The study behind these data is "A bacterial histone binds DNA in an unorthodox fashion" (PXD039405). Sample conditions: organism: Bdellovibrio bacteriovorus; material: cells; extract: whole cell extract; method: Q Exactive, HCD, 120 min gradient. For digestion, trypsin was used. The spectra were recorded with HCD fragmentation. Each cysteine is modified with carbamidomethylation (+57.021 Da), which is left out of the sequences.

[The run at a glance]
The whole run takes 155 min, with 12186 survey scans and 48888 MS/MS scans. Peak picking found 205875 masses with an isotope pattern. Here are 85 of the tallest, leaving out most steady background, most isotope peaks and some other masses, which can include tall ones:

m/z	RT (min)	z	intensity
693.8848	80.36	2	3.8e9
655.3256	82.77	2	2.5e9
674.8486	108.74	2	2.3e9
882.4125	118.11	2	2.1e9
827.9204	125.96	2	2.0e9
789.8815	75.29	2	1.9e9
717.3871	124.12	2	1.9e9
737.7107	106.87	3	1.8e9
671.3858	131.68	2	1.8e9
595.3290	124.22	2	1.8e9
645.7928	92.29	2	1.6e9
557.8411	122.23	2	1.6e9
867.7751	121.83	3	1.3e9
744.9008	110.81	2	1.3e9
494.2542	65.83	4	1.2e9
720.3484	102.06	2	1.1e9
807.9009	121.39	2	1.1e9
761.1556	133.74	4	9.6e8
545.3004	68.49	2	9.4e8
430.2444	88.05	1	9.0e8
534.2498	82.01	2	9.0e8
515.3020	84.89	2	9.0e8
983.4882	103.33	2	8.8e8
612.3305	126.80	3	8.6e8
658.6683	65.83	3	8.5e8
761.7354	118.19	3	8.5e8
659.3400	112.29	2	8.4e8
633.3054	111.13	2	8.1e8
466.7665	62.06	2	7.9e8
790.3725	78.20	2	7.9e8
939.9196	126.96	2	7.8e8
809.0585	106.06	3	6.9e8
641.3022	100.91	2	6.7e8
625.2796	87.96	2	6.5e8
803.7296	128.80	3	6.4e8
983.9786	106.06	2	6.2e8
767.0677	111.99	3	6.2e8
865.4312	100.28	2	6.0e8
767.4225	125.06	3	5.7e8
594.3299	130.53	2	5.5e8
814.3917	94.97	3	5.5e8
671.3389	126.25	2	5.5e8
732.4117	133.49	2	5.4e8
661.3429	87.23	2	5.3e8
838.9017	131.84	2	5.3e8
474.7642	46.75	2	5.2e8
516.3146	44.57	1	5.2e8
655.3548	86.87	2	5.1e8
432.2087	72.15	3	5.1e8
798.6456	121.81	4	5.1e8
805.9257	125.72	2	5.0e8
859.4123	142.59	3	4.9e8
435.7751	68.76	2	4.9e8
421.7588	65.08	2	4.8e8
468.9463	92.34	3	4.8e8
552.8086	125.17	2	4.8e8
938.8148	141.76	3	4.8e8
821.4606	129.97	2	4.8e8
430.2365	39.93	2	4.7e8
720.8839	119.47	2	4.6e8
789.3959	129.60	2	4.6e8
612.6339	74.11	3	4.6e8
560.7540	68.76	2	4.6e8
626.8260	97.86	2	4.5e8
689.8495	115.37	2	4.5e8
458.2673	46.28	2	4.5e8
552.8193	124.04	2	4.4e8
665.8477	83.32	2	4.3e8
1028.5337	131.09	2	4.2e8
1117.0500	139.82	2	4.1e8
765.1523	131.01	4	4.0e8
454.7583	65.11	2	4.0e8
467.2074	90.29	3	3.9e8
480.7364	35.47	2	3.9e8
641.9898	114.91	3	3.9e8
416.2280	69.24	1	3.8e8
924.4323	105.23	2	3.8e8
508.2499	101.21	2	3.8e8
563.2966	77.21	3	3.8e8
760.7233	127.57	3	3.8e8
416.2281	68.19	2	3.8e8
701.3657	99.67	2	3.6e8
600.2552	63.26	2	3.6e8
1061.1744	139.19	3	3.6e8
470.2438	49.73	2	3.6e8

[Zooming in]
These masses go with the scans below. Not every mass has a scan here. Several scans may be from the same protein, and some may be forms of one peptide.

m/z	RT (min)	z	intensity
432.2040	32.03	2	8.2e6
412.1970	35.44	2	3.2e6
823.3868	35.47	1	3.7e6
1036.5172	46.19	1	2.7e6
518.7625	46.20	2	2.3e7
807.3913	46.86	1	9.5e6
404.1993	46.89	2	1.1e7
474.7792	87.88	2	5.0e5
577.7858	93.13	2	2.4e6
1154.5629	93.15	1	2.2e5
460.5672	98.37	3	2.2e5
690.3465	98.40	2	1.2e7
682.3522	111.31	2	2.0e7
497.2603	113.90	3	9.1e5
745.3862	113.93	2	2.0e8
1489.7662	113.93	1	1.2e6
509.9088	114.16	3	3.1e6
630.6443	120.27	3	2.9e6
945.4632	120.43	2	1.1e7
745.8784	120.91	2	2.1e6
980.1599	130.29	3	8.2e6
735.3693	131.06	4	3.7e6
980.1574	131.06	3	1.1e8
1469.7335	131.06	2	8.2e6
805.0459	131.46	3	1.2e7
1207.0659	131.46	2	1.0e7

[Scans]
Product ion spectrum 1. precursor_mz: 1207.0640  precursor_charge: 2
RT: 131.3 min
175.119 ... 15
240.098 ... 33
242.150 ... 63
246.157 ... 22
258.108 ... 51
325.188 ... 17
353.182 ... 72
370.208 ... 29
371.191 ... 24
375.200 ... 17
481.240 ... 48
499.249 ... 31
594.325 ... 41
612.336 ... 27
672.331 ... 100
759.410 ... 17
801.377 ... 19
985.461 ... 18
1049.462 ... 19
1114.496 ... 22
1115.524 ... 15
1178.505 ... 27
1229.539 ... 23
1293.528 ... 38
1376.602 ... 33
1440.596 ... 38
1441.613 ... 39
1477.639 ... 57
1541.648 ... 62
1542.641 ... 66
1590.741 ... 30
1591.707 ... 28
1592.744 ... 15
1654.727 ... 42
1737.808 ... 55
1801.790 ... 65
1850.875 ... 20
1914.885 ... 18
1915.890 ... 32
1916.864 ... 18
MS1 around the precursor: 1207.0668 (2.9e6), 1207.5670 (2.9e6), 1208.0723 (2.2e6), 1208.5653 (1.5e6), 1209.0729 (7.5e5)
Best hit: EQLQIFLTFDETM[Oxidation]EPAEEAR, probability 99%
Source protein: DNA-directed RNA polymerase subunit alpha (rpoA, Q6MJ36)
Peak labels: 175.12 -> y1; 240.10 -> b2-18; 242.15 -> internal QL; 246.16 -> y2; 258.11 -> b2; 353.18 -> b3-18; 370.21 -> internal QLQ; 371.19 -> b3; 375.20 -> y3; 481.24 -> b4-18; 499.25 -> b4; 594.33 -> b5-18; 612.34 -> b5; 672.33 -> y6; 759.41 -> b6; 801.38 -> y7; 985.46 -> y9-64; 1049.46 -> y9; 1114.50 -> y10-64; 1178.51 -> y10; 1293.53 -> y11; 1376.60 -> y12-64; 1440.60 -> y12; 1477.64 -> y13-64; 1541.65 -> y13; 1542.64 -> y13 13C; 1654.73 -> y14; 1737.81 -> y15-64; 1801.79 -> y15; 1850.88 -> y16-64; 1914.89 -> y16; 1915.89 -> y16 13C

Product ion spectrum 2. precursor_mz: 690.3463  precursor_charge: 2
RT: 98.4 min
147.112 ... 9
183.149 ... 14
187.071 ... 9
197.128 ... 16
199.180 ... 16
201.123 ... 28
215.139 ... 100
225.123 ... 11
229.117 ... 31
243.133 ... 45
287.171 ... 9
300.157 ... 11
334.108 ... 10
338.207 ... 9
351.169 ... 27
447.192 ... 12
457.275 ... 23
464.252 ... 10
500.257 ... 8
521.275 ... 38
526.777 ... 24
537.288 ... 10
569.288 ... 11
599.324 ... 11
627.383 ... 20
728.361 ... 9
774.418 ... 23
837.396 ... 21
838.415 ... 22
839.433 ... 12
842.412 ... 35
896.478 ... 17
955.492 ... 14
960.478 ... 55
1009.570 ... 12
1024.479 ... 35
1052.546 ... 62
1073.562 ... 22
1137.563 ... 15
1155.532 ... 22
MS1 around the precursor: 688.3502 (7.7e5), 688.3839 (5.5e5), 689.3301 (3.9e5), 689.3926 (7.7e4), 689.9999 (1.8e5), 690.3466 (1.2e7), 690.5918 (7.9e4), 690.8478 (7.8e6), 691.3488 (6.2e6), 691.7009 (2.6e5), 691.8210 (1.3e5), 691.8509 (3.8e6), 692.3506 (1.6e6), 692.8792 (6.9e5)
Best hit: EILGEM[Oxidation]GLGLGM[Oxidation]K, probability 99%
Source protein: DNA-directed RNA polymerase subunit alpha (rpoA, Q6MJ36)
Peak labels: 147.11 -> y1; 215.14 -> a2; 225.12 -> b2-18; 243.13 -> b2; 287.17 -> y3-64; 300.16 -> internal LGE; 334.11 -> internal GEM[Oxidation]; 338.21 -> b3-18; 351.17 -> y3; 447.19 -> internal LGEM[Oxidation]; 457.28 -> y5-64; 464.25 -> y4; 521.28 -> y5; 537.29 -> y11-64^2; 569.29 -> y11^2; 627.38 -> y7-64; 774.42 -> y8-64; 838.42 -> y8; 960.48 -> y10-64; 1024.48 -> y10; 1073.56 -> y11-64; 1137.56 -> y11

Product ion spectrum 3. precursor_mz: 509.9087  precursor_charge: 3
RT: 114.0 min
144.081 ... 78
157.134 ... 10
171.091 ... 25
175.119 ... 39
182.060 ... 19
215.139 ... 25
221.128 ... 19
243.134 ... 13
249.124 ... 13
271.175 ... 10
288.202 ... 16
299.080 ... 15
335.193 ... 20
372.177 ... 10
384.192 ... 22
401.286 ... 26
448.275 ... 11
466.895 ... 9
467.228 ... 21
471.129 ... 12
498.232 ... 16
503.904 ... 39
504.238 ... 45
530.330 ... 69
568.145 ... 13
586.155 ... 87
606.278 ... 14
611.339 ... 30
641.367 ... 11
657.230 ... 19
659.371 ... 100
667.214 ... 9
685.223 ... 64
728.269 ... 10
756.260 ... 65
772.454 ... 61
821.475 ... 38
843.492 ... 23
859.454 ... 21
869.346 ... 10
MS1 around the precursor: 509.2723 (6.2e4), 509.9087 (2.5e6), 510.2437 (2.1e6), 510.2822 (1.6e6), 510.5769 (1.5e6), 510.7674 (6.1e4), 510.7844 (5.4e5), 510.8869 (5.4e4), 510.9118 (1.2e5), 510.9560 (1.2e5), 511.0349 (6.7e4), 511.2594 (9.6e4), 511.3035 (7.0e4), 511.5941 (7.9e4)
Best hit: unidentified

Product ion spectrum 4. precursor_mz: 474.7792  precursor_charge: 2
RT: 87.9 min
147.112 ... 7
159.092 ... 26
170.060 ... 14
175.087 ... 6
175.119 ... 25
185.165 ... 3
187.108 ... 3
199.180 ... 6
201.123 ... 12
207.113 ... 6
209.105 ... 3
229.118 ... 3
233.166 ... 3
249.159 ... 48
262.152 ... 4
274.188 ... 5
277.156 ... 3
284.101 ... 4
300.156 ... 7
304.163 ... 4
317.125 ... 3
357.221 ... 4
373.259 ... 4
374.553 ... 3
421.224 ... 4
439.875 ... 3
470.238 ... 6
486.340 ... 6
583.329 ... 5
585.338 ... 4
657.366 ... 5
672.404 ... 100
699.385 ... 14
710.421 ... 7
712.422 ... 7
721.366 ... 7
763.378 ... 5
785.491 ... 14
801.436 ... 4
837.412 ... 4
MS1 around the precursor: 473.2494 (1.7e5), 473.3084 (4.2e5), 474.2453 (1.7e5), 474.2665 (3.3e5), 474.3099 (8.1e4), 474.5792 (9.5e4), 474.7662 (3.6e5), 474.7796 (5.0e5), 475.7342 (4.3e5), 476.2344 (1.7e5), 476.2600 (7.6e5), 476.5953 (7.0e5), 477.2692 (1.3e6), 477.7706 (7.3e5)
Best hit: YIGELVVR, probability 99%
Source protein: DNA-directed RNA polymerase subunit alpha (rpoA, Q6MJ36)
Peak labels: 175.12 -> y1; 249.16 -> a2; 274.19 -> y2; 277.16 -> b2; 300.16 -> internal IGE; 373.26 -> y3; 486.34 -> y4; 657.37 -> b6-18; 672.40 -> y6; 785.49 -> y7

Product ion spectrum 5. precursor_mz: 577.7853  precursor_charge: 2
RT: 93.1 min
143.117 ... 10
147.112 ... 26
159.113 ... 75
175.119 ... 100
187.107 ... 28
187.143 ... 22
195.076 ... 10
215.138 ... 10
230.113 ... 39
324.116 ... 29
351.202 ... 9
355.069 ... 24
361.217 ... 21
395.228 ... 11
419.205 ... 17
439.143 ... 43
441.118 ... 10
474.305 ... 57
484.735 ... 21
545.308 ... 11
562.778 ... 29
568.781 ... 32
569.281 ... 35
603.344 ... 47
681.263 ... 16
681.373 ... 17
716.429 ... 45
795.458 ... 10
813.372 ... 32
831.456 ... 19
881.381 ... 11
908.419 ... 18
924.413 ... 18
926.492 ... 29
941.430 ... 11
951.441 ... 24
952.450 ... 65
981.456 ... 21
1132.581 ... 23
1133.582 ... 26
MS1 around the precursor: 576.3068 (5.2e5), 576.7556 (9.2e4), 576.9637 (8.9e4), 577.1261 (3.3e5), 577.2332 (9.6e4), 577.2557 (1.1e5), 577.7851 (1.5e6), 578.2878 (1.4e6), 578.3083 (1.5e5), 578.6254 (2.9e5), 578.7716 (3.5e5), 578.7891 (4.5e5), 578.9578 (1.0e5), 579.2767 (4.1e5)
Best hit: SVDDLELSVR and a sodium ion in place of a proton (+21.982 Da), position not fixed by the fragments, probability 90%
Source protein: DNA-directed RNA polymerase subunit alpha (rpoA, Q6MJ36)
Peak labels: 159.11 -> a2; 175.12 -> y1; 187.11 -> b2; 324.12 -> b3; 361.22 -> y3; 439.14 -> b4; 474.31 -> y4; 484.74 -> y8^2; 568.78 -> p-18^2; 569.28 -> p-18^2 13C; 603.34 -> y5; 681.26 -> b6; 716.43 -> y6; 831.46 -> y7; 881.38 -> b8; 951.44 -> y8-17

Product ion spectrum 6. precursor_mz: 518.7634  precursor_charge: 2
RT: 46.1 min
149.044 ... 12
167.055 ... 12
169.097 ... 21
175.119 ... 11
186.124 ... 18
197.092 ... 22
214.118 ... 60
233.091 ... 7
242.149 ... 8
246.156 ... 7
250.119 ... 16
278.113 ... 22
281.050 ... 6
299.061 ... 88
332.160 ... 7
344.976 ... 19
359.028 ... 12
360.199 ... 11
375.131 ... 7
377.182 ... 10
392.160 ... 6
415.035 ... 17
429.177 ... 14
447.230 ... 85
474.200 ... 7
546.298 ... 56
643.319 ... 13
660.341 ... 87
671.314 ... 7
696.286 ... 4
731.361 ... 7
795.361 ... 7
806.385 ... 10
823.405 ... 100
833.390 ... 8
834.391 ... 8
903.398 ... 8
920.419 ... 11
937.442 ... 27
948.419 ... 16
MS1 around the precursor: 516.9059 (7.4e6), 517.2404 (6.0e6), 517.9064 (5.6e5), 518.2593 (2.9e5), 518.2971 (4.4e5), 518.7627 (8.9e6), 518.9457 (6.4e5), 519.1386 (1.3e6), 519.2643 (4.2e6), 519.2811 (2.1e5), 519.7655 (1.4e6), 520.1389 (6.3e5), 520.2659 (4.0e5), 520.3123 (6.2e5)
Best hit: VNYNVSNAR, probability 99%
Source protein: DNA-directed RNA polymerase subunit alpha (rpoA, Q6MJ36)
Peak labels: 175.12 -> y1; 186.12 -> a2; 197.09 -> b2-17; 214.12 -> b2; 246.16 -> y2; 250.12 -> internal NY-28; 278.11 -> internal NY; 360.20 -> y3; 377.18 -> b3; 447.23 -> y4; 474.20 -> b4-17; 546.30 -> y5; 643.32 -> y6-17; 660.34 -> y6; 806.39 -> y7-17; 823.41 -> y7; 920.42 -> y8-17; 937.44 -> y8

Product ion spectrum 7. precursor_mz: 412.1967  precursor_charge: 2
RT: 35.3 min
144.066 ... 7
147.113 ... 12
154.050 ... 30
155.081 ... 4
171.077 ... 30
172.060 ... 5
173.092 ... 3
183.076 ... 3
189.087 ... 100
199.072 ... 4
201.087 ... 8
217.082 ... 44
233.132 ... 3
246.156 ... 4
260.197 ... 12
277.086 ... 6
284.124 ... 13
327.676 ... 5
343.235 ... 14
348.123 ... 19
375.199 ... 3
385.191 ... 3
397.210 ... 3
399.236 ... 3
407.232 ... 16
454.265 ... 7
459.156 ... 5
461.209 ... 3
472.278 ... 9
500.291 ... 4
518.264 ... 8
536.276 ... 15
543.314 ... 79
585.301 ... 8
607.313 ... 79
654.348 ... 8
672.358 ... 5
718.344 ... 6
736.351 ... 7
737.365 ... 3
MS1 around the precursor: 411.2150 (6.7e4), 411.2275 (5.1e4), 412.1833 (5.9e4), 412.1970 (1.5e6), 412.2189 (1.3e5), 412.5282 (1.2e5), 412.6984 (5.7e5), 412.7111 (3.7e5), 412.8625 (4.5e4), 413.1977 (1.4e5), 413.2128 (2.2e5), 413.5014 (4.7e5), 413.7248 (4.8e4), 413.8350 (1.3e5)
Best hit: SEAEM[Oxidation]LK, probability 99%
Source protein: DNA-directed RNA polymerase subunit alpha (rpoA, Q6MJ36)
Peak labels: 147.11 -> y1; 173.09 -> internal EA-28; 183.08 -> internal EA-18; 189.09 -> a2; 199.07 -> b2-18; 201.09 -> internal EA; 217.08 -> b2; 260.20 -> y2; 277.09 -> internal EM[Oxidation]; 343.24 -> y3-64; 348.12 -> internal AEM[Oxidation]; 407.23 -> y3; 461.21 -> internal AEM[Oxidation]L; 472.28 -> y4-64; 518.26 -> y4-18; 536.28 -> y4; 543.31 -> y5-64; 607.31 -> y5; 672.36 -> y6-64; 718.34 -> y6-18; 736.35 -> y6

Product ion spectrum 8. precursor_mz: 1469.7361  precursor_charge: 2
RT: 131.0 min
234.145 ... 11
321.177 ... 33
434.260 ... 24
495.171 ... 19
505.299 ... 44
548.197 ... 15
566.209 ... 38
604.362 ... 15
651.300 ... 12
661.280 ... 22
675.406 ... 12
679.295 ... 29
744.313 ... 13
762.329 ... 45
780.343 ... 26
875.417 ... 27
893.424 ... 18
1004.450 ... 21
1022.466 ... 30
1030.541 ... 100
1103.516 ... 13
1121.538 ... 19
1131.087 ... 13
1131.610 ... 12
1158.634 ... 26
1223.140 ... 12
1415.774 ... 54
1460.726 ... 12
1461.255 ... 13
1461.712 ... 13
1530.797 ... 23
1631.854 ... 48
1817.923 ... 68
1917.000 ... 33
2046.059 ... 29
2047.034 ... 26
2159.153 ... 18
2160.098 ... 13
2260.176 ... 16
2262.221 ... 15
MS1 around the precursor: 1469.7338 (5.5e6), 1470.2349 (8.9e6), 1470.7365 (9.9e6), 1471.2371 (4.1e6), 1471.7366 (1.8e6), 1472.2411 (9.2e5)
Best hit: TDYDALTLEVWTDGSLKPEEAVALSSK, probability 99%
Source protein: DNA-directed RNA polymerase subunit alpha (rpoA, Q6MJ36)
Peak labels: 234.15 -> y2; 321.18 -> y3; 434.26 -> y4; 495.17 -> b4; 505.30 -> y5; 548.20 -> b5-18; 566.21 -> b5; 604.36 -> y6; 651.30 -> a6; 661.28 -> b6-18; 675.41 -> y7; 679.30 -> b6; 762.33 -> b7-18; 780.34 -> b7; 875.42 -> b8-18; 893.42 -> b8; 1004.45 -> b9-18; 1022.47 -> b9; 1030.54 -> y10; 1103.52 -> b10-18; 1121.54 -> b10; 1158.63 -> y11; 1415.77 -> y14; 1460.73 -> p-18^2; 1530.80 -> y15; 1631.85 -> y16; 1817.92 -> y17; 1917.00 -> y18; 2046.06 -> y19; 2260.18 -> y21

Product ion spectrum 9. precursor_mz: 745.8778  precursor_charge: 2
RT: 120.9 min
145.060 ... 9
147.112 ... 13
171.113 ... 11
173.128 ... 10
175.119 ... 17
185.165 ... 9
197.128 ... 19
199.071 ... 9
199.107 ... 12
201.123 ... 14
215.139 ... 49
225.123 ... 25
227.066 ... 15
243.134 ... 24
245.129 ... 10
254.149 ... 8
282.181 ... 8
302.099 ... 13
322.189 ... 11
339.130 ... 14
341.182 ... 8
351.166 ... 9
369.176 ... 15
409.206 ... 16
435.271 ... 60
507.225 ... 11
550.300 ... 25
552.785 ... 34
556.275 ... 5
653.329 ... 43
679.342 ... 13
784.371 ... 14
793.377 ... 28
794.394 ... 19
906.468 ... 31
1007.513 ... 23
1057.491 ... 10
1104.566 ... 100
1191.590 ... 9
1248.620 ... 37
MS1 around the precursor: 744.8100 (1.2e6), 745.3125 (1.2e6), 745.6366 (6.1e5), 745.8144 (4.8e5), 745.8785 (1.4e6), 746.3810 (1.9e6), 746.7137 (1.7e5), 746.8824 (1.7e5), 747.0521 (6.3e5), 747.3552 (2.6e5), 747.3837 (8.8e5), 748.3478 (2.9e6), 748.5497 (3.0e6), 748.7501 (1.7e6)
Best hit: ELGSPTLNEN[Deamidated]LFR, probability 99%
Source protein: DNA-directed RNA polymerase subunit alpha (rpoA, Q6MJ36)
Peak labels: 145.06 -> internal GS; 171.11 -> internal LG; 175.12 -> y1; 199.11 -> internal PT; 215.14 -> a2; 225.12 -> b2-18; 243.13 -> b2; 322.19 -> y2; 369.18 -> b4-18; 435.27 -> y3; 550.30 -> y4; 552.79 -> y9^2; 679.34 -> y5; 793.38 -> y6; 794.39 -> b8-18; 906.47 -> y7; 1007.51 -> y8; 1104.57 -> y9; 1191.59 -> y10; 1248.62 -> y11

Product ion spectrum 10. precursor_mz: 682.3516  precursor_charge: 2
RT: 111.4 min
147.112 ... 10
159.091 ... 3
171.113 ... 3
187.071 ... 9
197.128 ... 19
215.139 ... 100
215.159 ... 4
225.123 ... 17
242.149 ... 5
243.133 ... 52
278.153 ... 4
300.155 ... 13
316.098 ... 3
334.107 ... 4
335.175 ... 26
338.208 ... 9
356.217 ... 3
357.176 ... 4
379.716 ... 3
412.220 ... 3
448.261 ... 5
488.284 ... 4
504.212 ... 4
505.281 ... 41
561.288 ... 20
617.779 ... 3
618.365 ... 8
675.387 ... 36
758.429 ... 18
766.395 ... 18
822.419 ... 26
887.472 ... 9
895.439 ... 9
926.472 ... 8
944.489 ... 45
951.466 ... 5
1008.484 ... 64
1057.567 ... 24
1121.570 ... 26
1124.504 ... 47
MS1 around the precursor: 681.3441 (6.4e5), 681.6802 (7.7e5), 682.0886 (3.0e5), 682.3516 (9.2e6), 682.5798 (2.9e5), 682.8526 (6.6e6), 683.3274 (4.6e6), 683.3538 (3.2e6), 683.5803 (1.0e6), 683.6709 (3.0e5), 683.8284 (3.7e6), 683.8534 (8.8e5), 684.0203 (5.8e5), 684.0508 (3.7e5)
Compared with scan 2, the neutral mass is about 15.99 Da lighter. Shared peaks include that scan's b2 and y1. Moved by the same mass: scan 2's y3 to 335.18, y4 to 448.26, y5 to 505.28, y8 to 822.42, y10 to 1008.48.
Best hit: EILGEM[Oxidation]GLGLGMK, probability 99%
Source protein: DNA-directed RNA polymerase subunit alpha (rpoA, Q6MJ36)
Peak labels: 147.11 -> y1; 171.11 -> internal LG; 187.07 -> internal GE; 215.14 -> a2; 225.12 -> b2-18; 243.13 -> b2; 278.15 -> y2; 300.16 -> internal LGE; 316.10 -> internal GEM[Oxidation]-18; 334.11 -> internal GEM[Oxidation]; 335.18 -> y3; 338.21 -> b3-18; 356.22 -> b3; 448.26 -> y4; 505.28 -> y5; 561.29 -> y11^2; 618.37 -> y6; 675.39 -> y7; 822.42 -> y8; 887.47 -> y9-64; 944.49 -> y10-64; 951.47 -> y9; 1008.48 -> y10; 1057.57 -> y11-64; 1121.57 -> y11

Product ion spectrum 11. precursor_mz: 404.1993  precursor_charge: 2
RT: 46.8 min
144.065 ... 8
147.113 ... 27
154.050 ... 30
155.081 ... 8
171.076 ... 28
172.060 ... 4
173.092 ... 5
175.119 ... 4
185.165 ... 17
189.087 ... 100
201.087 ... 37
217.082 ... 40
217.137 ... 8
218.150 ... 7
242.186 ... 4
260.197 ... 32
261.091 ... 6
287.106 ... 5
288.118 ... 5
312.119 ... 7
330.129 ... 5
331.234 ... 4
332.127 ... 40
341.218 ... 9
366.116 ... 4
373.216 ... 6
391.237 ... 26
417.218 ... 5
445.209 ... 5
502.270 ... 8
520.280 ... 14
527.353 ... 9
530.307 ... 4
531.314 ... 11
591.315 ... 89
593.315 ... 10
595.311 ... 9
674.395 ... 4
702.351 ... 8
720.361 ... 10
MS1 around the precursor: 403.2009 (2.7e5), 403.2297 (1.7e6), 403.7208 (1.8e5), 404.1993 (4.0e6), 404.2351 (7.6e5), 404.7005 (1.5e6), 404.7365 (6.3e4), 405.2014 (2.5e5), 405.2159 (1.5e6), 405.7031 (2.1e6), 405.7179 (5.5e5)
Relative to scan 7, this peptide measures about 15.99 Da lighter. Recurring here: scan 7's b2, y1 and y2. Moved by the same mass: scan 7's y3 to 391.24, y4 to 520.28, y5 to 591.32, y6 to 720.36.
Best hit: SEAEMLK, probability 99%
Source protein: DNA-directed RNA polymerase subunit alpha (rpoA, Q6MJ36)
Peak labels: 147.11 -> y1; 173.09 -> internal EA-28; 189.09 -> a2; 201.09 -> internal EA; 217.08 -> b2; 242.19 -> y2-18; 260.20 -> y2; 261.09 -> internal EM; 288.12 -> b3; 312.12 -> internal EAE-18; 330.13 -> internal EAE; 332.13 -> internal AEM; 391.24 -> y3; 445.21 -> internal AEML; 502.27 -> y4-18; 520.28 -> y4; 591.32 -> y5; 702.35 -> y6-18; 720.36 -> y6

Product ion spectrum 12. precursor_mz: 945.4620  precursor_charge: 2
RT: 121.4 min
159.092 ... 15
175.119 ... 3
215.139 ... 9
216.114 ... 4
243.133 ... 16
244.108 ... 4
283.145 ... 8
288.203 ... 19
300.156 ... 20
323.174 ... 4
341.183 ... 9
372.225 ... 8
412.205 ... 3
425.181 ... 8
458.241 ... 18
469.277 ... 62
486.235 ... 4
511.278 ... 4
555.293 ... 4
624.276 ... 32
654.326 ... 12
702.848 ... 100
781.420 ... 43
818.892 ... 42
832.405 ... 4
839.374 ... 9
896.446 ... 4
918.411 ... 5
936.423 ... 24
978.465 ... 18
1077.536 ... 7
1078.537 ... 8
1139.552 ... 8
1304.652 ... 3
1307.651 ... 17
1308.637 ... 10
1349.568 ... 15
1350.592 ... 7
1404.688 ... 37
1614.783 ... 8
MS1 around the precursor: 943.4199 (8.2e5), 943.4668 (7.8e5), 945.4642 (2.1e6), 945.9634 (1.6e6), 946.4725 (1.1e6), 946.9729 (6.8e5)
Best hit: IEGWPPAGWDPSQPPQK, probability 99%
Source protein: DNA-directed RNA polymerase subunit alpha (rpoA, Q6MJ36)
Peak labels: 159.09 -> immonium W; 215.14 -> a2; 216.11 -> internal GW-28; 243.13 -> b2; 244.11 -> internal GW; 300.16 -> b3; 323.17 -> internal QPP; 372.23 -> y3; 458.24 -> a4; 469.28 -> y4; 486.24 -> b4; 624.28 -> internal PPAGWD; 654.33 -> y12^2; 702.85 -> y13^2; 781.42 -> y7; 896.45 -> y8; 1139.55 -> y10; 1307.65 -> y12; 1404.69 -> y13

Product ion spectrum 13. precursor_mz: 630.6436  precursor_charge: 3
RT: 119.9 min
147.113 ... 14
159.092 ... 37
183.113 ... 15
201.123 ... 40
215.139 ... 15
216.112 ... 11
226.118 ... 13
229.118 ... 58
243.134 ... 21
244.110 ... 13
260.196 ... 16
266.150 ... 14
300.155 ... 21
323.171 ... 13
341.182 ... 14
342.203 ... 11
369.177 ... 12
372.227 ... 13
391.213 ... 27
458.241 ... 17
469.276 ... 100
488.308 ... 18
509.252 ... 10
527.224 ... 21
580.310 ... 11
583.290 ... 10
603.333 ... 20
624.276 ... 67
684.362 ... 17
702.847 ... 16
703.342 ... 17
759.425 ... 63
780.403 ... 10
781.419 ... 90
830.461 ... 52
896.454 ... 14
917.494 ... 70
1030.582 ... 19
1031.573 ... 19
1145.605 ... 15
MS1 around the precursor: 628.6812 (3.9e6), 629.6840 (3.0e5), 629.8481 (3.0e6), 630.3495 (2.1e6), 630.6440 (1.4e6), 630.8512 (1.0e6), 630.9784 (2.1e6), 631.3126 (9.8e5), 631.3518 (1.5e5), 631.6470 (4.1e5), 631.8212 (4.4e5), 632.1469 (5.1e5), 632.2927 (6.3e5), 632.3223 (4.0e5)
The same neutral mass as scan 12, in a different charge state, but 2 min earlier. The peaks in common include scan 12's b2, b3, y3, y4, y7, y8 and y13^2.
Best hit: IEGWPPAGWDPSQPPQK, probability 99%
Source protein: DNA-directed RNA polymerase subunit alpha (rpoA, Q6MJ36)
Peak labels: 147.11 -> y1; 159.09 -> immonium W; 215.14 -> a2; 226.12 -> internal PAG; 243.13 -> b2; 266.15 -> internal PPA; 300.16 -> b3; 323.17 -> internal QPP; 372.23 -> y3; 391.21 -> y7^2; 469.28 -> y4; 509.25 -> internal PPAGW; 527.22 -> internal PAGWD; 580.31 -> y5-17; 583.29 -> b5; 624.28 -> internal PPAGWD; 684.36 -> y6; 702.85 -> y13^2; 781.42 -> y7; 896.45 -> y8

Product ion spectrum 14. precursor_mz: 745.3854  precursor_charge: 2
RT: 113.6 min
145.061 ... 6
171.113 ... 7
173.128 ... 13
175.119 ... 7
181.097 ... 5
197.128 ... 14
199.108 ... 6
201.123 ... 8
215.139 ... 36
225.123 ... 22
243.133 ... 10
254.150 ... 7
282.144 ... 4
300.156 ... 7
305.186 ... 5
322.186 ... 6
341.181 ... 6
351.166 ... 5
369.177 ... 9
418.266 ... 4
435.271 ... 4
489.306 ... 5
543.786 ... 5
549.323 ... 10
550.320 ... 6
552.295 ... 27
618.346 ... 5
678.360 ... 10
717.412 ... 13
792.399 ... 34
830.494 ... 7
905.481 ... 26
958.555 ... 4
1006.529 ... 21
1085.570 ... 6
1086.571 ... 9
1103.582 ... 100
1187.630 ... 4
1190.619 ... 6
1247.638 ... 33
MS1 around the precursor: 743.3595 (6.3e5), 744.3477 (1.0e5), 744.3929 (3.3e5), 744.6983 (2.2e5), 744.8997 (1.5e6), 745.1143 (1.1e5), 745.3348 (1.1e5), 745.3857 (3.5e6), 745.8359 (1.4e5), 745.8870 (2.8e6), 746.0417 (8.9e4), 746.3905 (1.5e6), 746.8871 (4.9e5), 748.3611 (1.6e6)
Compared with scan 9, the neutral mass is about 0.98 Da lighter. Recurring here: that scan's b2, y1, y2 and y3. Moved by the same mass: scan 9's y5 to 678.36, y6 to 792.40, y7 to 905.48, y8 to 1006.53, y9 to 1103.58.
Best hit: ELGSPTLNENLFR, probability 99%
Source protein: DNA-directed RNA polymerase subunit alpha (rpoA, Q6MJ36)
Peak labels: 145.06 -> internal GS; 171.11 -> internal LG; 175.12 -> y1; 181.10 -> internal PT-18; 199.11 -> internal PT; 215.14 -> a2; 225.12 -> b2-18; 243.13 -> b2; 282.14 -> b3-18; 300.16 -> b3; 322.19 -> y2; 369.18 -> b4-18; 435.27 -> y3; 543.79 -> y9-17^2; 552.30 -> y9^2; 678.36 -> y5; 792.40 -> y6; 905.48 -> y7; 1006.53 -> y8; 1085.57 -> y9-18; 1103.58 -> y9; 1190.62 -> y10; 1247.64 -> y11
Likely interfering peptide: SLTNDQIVEALSAK, 2+, precursor 744.90. Ions: 201.12 -> b2; 418.27 -> y4; 489.31 -> y5; 618.35 -> y6; 717.41 -> y7; 830.49 -> y8; 958.56 -> y9; 1187.63 -> y11

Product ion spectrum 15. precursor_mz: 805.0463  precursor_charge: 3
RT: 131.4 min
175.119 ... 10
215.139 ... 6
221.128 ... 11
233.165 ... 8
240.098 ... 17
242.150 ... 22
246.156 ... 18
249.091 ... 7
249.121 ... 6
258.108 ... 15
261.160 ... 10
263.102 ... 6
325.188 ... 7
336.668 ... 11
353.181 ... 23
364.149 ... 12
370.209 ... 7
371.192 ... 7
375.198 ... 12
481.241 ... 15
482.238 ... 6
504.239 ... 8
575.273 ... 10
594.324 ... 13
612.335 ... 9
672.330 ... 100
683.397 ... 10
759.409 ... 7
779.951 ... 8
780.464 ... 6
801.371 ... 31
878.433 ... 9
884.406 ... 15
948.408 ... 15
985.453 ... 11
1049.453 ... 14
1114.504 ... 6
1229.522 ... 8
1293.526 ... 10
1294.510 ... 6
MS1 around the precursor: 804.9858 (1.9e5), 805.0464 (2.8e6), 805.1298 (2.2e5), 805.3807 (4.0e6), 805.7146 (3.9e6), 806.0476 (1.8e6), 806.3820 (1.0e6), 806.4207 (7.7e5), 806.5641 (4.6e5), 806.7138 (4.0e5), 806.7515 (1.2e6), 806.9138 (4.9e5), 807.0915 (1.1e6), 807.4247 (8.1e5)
The same neutral mass as scan 1, at another charge and at about the same time. The peaks in common include scan 1's b6, y1, y2, y3, y6, y7, y9 and y11.
Best hit: EQLQIFLTFDETM[Oxidation]EPAEEAR, probability 99%
Source protein: DNA-directed RNA polymerase subunit alpha (rpoA, Q6MJ36)
Peak labels: 175.12 -> y1; 215.14 -> internal LT; 221.13 -> internal TF-28; 233.17 -> internal IF-28; 240.10 -> b2-18; 242.15 -> internal QL; 246.16 -> y2; 249.09 -> internal TM[Oxidation]; 249.12 -> internal TF; 258.11 -> b2; 261.16 -> internal IF; 263.10 -> internal FD; 336.67 -> y6^2; 353.18 -> b3-18; 364.15 -> internal TFD; 370.21 -> internal QLQ; 371.19 -> b3; 375.20 -> y3; 481.24 -> b4-18; 504.24 -> y4; 575.27 -> y5; 594.32 -> b5-18; 612.34 -> b5; 672.33 -> y6; 759.41 -> b6; 801.37 -> y7; 884.41 -> y8-64; 948.41 -> y8; 985.45 -> y9-64; 1049.45 -> y9; 1114.50 -> y10-64; 1229.52 -> y11-64; 1293.53 -> y11

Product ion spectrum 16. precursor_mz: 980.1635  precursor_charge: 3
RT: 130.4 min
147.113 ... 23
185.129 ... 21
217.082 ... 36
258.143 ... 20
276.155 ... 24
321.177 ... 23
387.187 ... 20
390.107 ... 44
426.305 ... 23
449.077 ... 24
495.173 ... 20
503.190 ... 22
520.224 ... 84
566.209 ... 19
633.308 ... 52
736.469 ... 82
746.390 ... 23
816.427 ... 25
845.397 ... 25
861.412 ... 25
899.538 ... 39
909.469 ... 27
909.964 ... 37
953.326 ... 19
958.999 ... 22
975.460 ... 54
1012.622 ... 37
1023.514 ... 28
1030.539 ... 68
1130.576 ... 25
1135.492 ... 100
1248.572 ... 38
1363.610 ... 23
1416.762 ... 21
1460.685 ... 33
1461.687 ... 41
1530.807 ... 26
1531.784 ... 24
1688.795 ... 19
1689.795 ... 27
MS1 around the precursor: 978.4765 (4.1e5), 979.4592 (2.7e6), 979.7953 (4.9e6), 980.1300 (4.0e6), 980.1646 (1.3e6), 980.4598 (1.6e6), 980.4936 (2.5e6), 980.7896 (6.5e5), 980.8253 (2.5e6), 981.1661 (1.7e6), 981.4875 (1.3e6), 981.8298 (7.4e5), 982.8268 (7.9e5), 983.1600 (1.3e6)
Same neutral mass as scan 8, in a different charge state. The peaks in common include that scan's b4, b5, y3, y10 and y15.
Best hit: TDYDALTLEVWTDGSLKPEEAVALSSK, probability 90%
Source protein: DNA-directed RNA polymerase subunit alpha (rpoA, Q6MJ36)
Peak labels: 147.11 -> y1; 217.08 -> b2; 258.14 -> internal GSL; 321.18 -> y3; 495.17 -> b4; 566.21 -> b5; 816.43 -> y16^2; 909.47 -> y17^2; 909.96 -> y17^2 13C; 959.00 -> y18^2; 1023.51 -> y19^2; 1030.54 -> y10; 1530.81 -> y15

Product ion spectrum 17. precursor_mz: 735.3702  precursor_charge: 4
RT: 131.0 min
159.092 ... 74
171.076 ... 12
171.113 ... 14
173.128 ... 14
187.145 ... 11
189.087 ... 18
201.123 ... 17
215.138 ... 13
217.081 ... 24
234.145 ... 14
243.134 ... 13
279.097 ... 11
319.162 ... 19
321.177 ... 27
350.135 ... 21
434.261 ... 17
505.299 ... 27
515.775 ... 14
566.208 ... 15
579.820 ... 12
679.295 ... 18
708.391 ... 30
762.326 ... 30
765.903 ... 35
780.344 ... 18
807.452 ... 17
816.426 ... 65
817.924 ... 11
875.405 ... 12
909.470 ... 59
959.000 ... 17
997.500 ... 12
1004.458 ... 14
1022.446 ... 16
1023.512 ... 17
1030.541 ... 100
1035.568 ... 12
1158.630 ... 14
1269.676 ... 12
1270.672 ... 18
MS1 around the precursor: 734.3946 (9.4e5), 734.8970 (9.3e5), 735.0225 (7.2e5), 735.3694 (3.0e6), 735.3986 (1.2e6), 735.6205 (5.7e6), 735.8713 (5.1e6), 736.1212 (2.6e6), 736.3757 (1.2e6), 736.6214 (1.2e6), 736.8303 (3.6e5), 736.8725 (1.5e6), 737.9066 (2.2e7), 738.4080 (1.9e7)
Same neutral mass as scan 8, in a different charge state and at about the same time. Recurring here: scan 8's b6, b7, y2, y3, y4, y5, y10 and y11.
Best hit: TDYDALTLEVWTDGSLKPEEAVALSSK, probability 99%
Source protein: DNA-directed RNA polymerase subunit alpha (rpoA, Q6MJ36)
Peak labels: 159.09 -> immonium W; 171.11 -> internal AV; 173.13 -> internal SL-28; 187.15 -> internal LT-28; 189.09 -> a2; 201.12 -> internal SL; 215.14 -> internal LT; 217.08 -> b2; 234.15 -> y2; 243.13 -> internal LE; 279.10 -> internal DY; 321.18 -> y3; 350.14 -> internal YDA; 434.26 -> y4; 505.30 -> y5; 515.78 -> y10^2; 566.21 -> b5; 579.82 -> y11^2; 679.30 -> b6; 708.39 -> y14^2; 762.33 -> b7-18; 765.90 -> y15^2; 780.34 -> b7; 816.43 -> y16^2; 875.41 -> b8-18; 909.47 -> y17^2; 959.00 -> y18^2; 1004.46 -> b9-18; 1023.51 -> y19^2; 1030.54 -> y10; 1158.63 -> y11

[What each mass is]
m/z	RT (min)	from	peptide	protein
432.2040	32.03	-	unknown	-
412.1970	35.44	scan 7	SEAEM[Oxidation]LK	rpoA
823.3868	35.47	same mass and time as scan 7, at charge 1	SEAEM[Oxidation]LK	rpoA
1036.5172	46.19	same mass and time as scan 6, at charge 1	VNYNVSNAR	rpoA
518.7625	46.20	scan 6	VNYNVSNAR	rpoA
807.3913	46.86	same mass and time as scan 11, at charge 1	SEAEMLK	rpoA
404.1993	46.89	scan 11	SEAEMLK	rpoA
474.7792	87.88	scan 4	YIGELVVR	rpoA
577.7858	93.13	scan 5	SVDDLELSVR with a sodium ion in place of a proton (+21.982 Da); the site is not settled	rpoA
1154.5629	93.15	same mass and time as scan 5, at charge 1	SVDDLELSVR + a sodium ion in place of a proton (+21.982 Da) (site open)	rpoA
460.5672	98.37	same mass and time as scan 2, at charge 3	EILGEM[Oxidation]GLGLGM[Oxidation]K	rpoA
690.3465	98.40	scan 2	EILGEM[Oxidation]GLGLGM[Oxidation]K	rpoA
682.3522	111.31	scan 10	EILGEM[Oxidation]GLGLGMK	rpoA
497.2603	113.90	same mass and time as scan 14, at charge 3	ELGSPTLNENLFR	rpoA
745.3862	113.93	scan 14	ELGSPTLNENLFR	rpoA
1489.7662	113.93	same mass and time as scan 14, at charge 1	ELGSPTLNENLFR	rpoA
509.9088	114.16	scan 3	unknown	-
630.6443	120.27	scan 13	IEGWPPAGWDPSQPPQK	rpoA
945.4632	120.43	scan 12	IEGWPPAGWDPSQPPQK	rpoA
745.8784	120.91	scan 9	ELGSPTLNEN[Deamidated]LFR	rpoA
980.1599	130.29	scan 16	TDYDALTLEVWTDGSLKPEEAVALSSK	rpoA
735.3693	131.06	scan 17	TDYDALTLEVWTDGSLKPEEAVALSSK	rpoA
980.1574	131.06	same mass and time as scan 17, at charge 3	TDYDALTLEVWTDGSLKPEEAVALSSK	rpoA
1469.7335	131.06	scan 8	TDYDALTLEVWTDGSLKPEEAVALSSK	rpoA
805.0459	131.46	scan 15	EQLQIFLTFDETM[Oxidation]EPAEEAR	rpoA
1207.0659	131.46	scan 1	EQLQIFLTFDETM[Oxidation]EPAEEAR	rpoA

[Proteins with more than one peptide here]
- Scans 1, 2, 4, 5, 6, 7, 8, 9, 10, 11, 12, 13, 14, 15, 16 and 17: 9 peptides of DNA-directed RNA polymerase subunit alpha (rpoA, Q6MJ36). These scans cover residues 184-192, 197-223, 227-269, 281-295 and 309-338 of its 343 residues.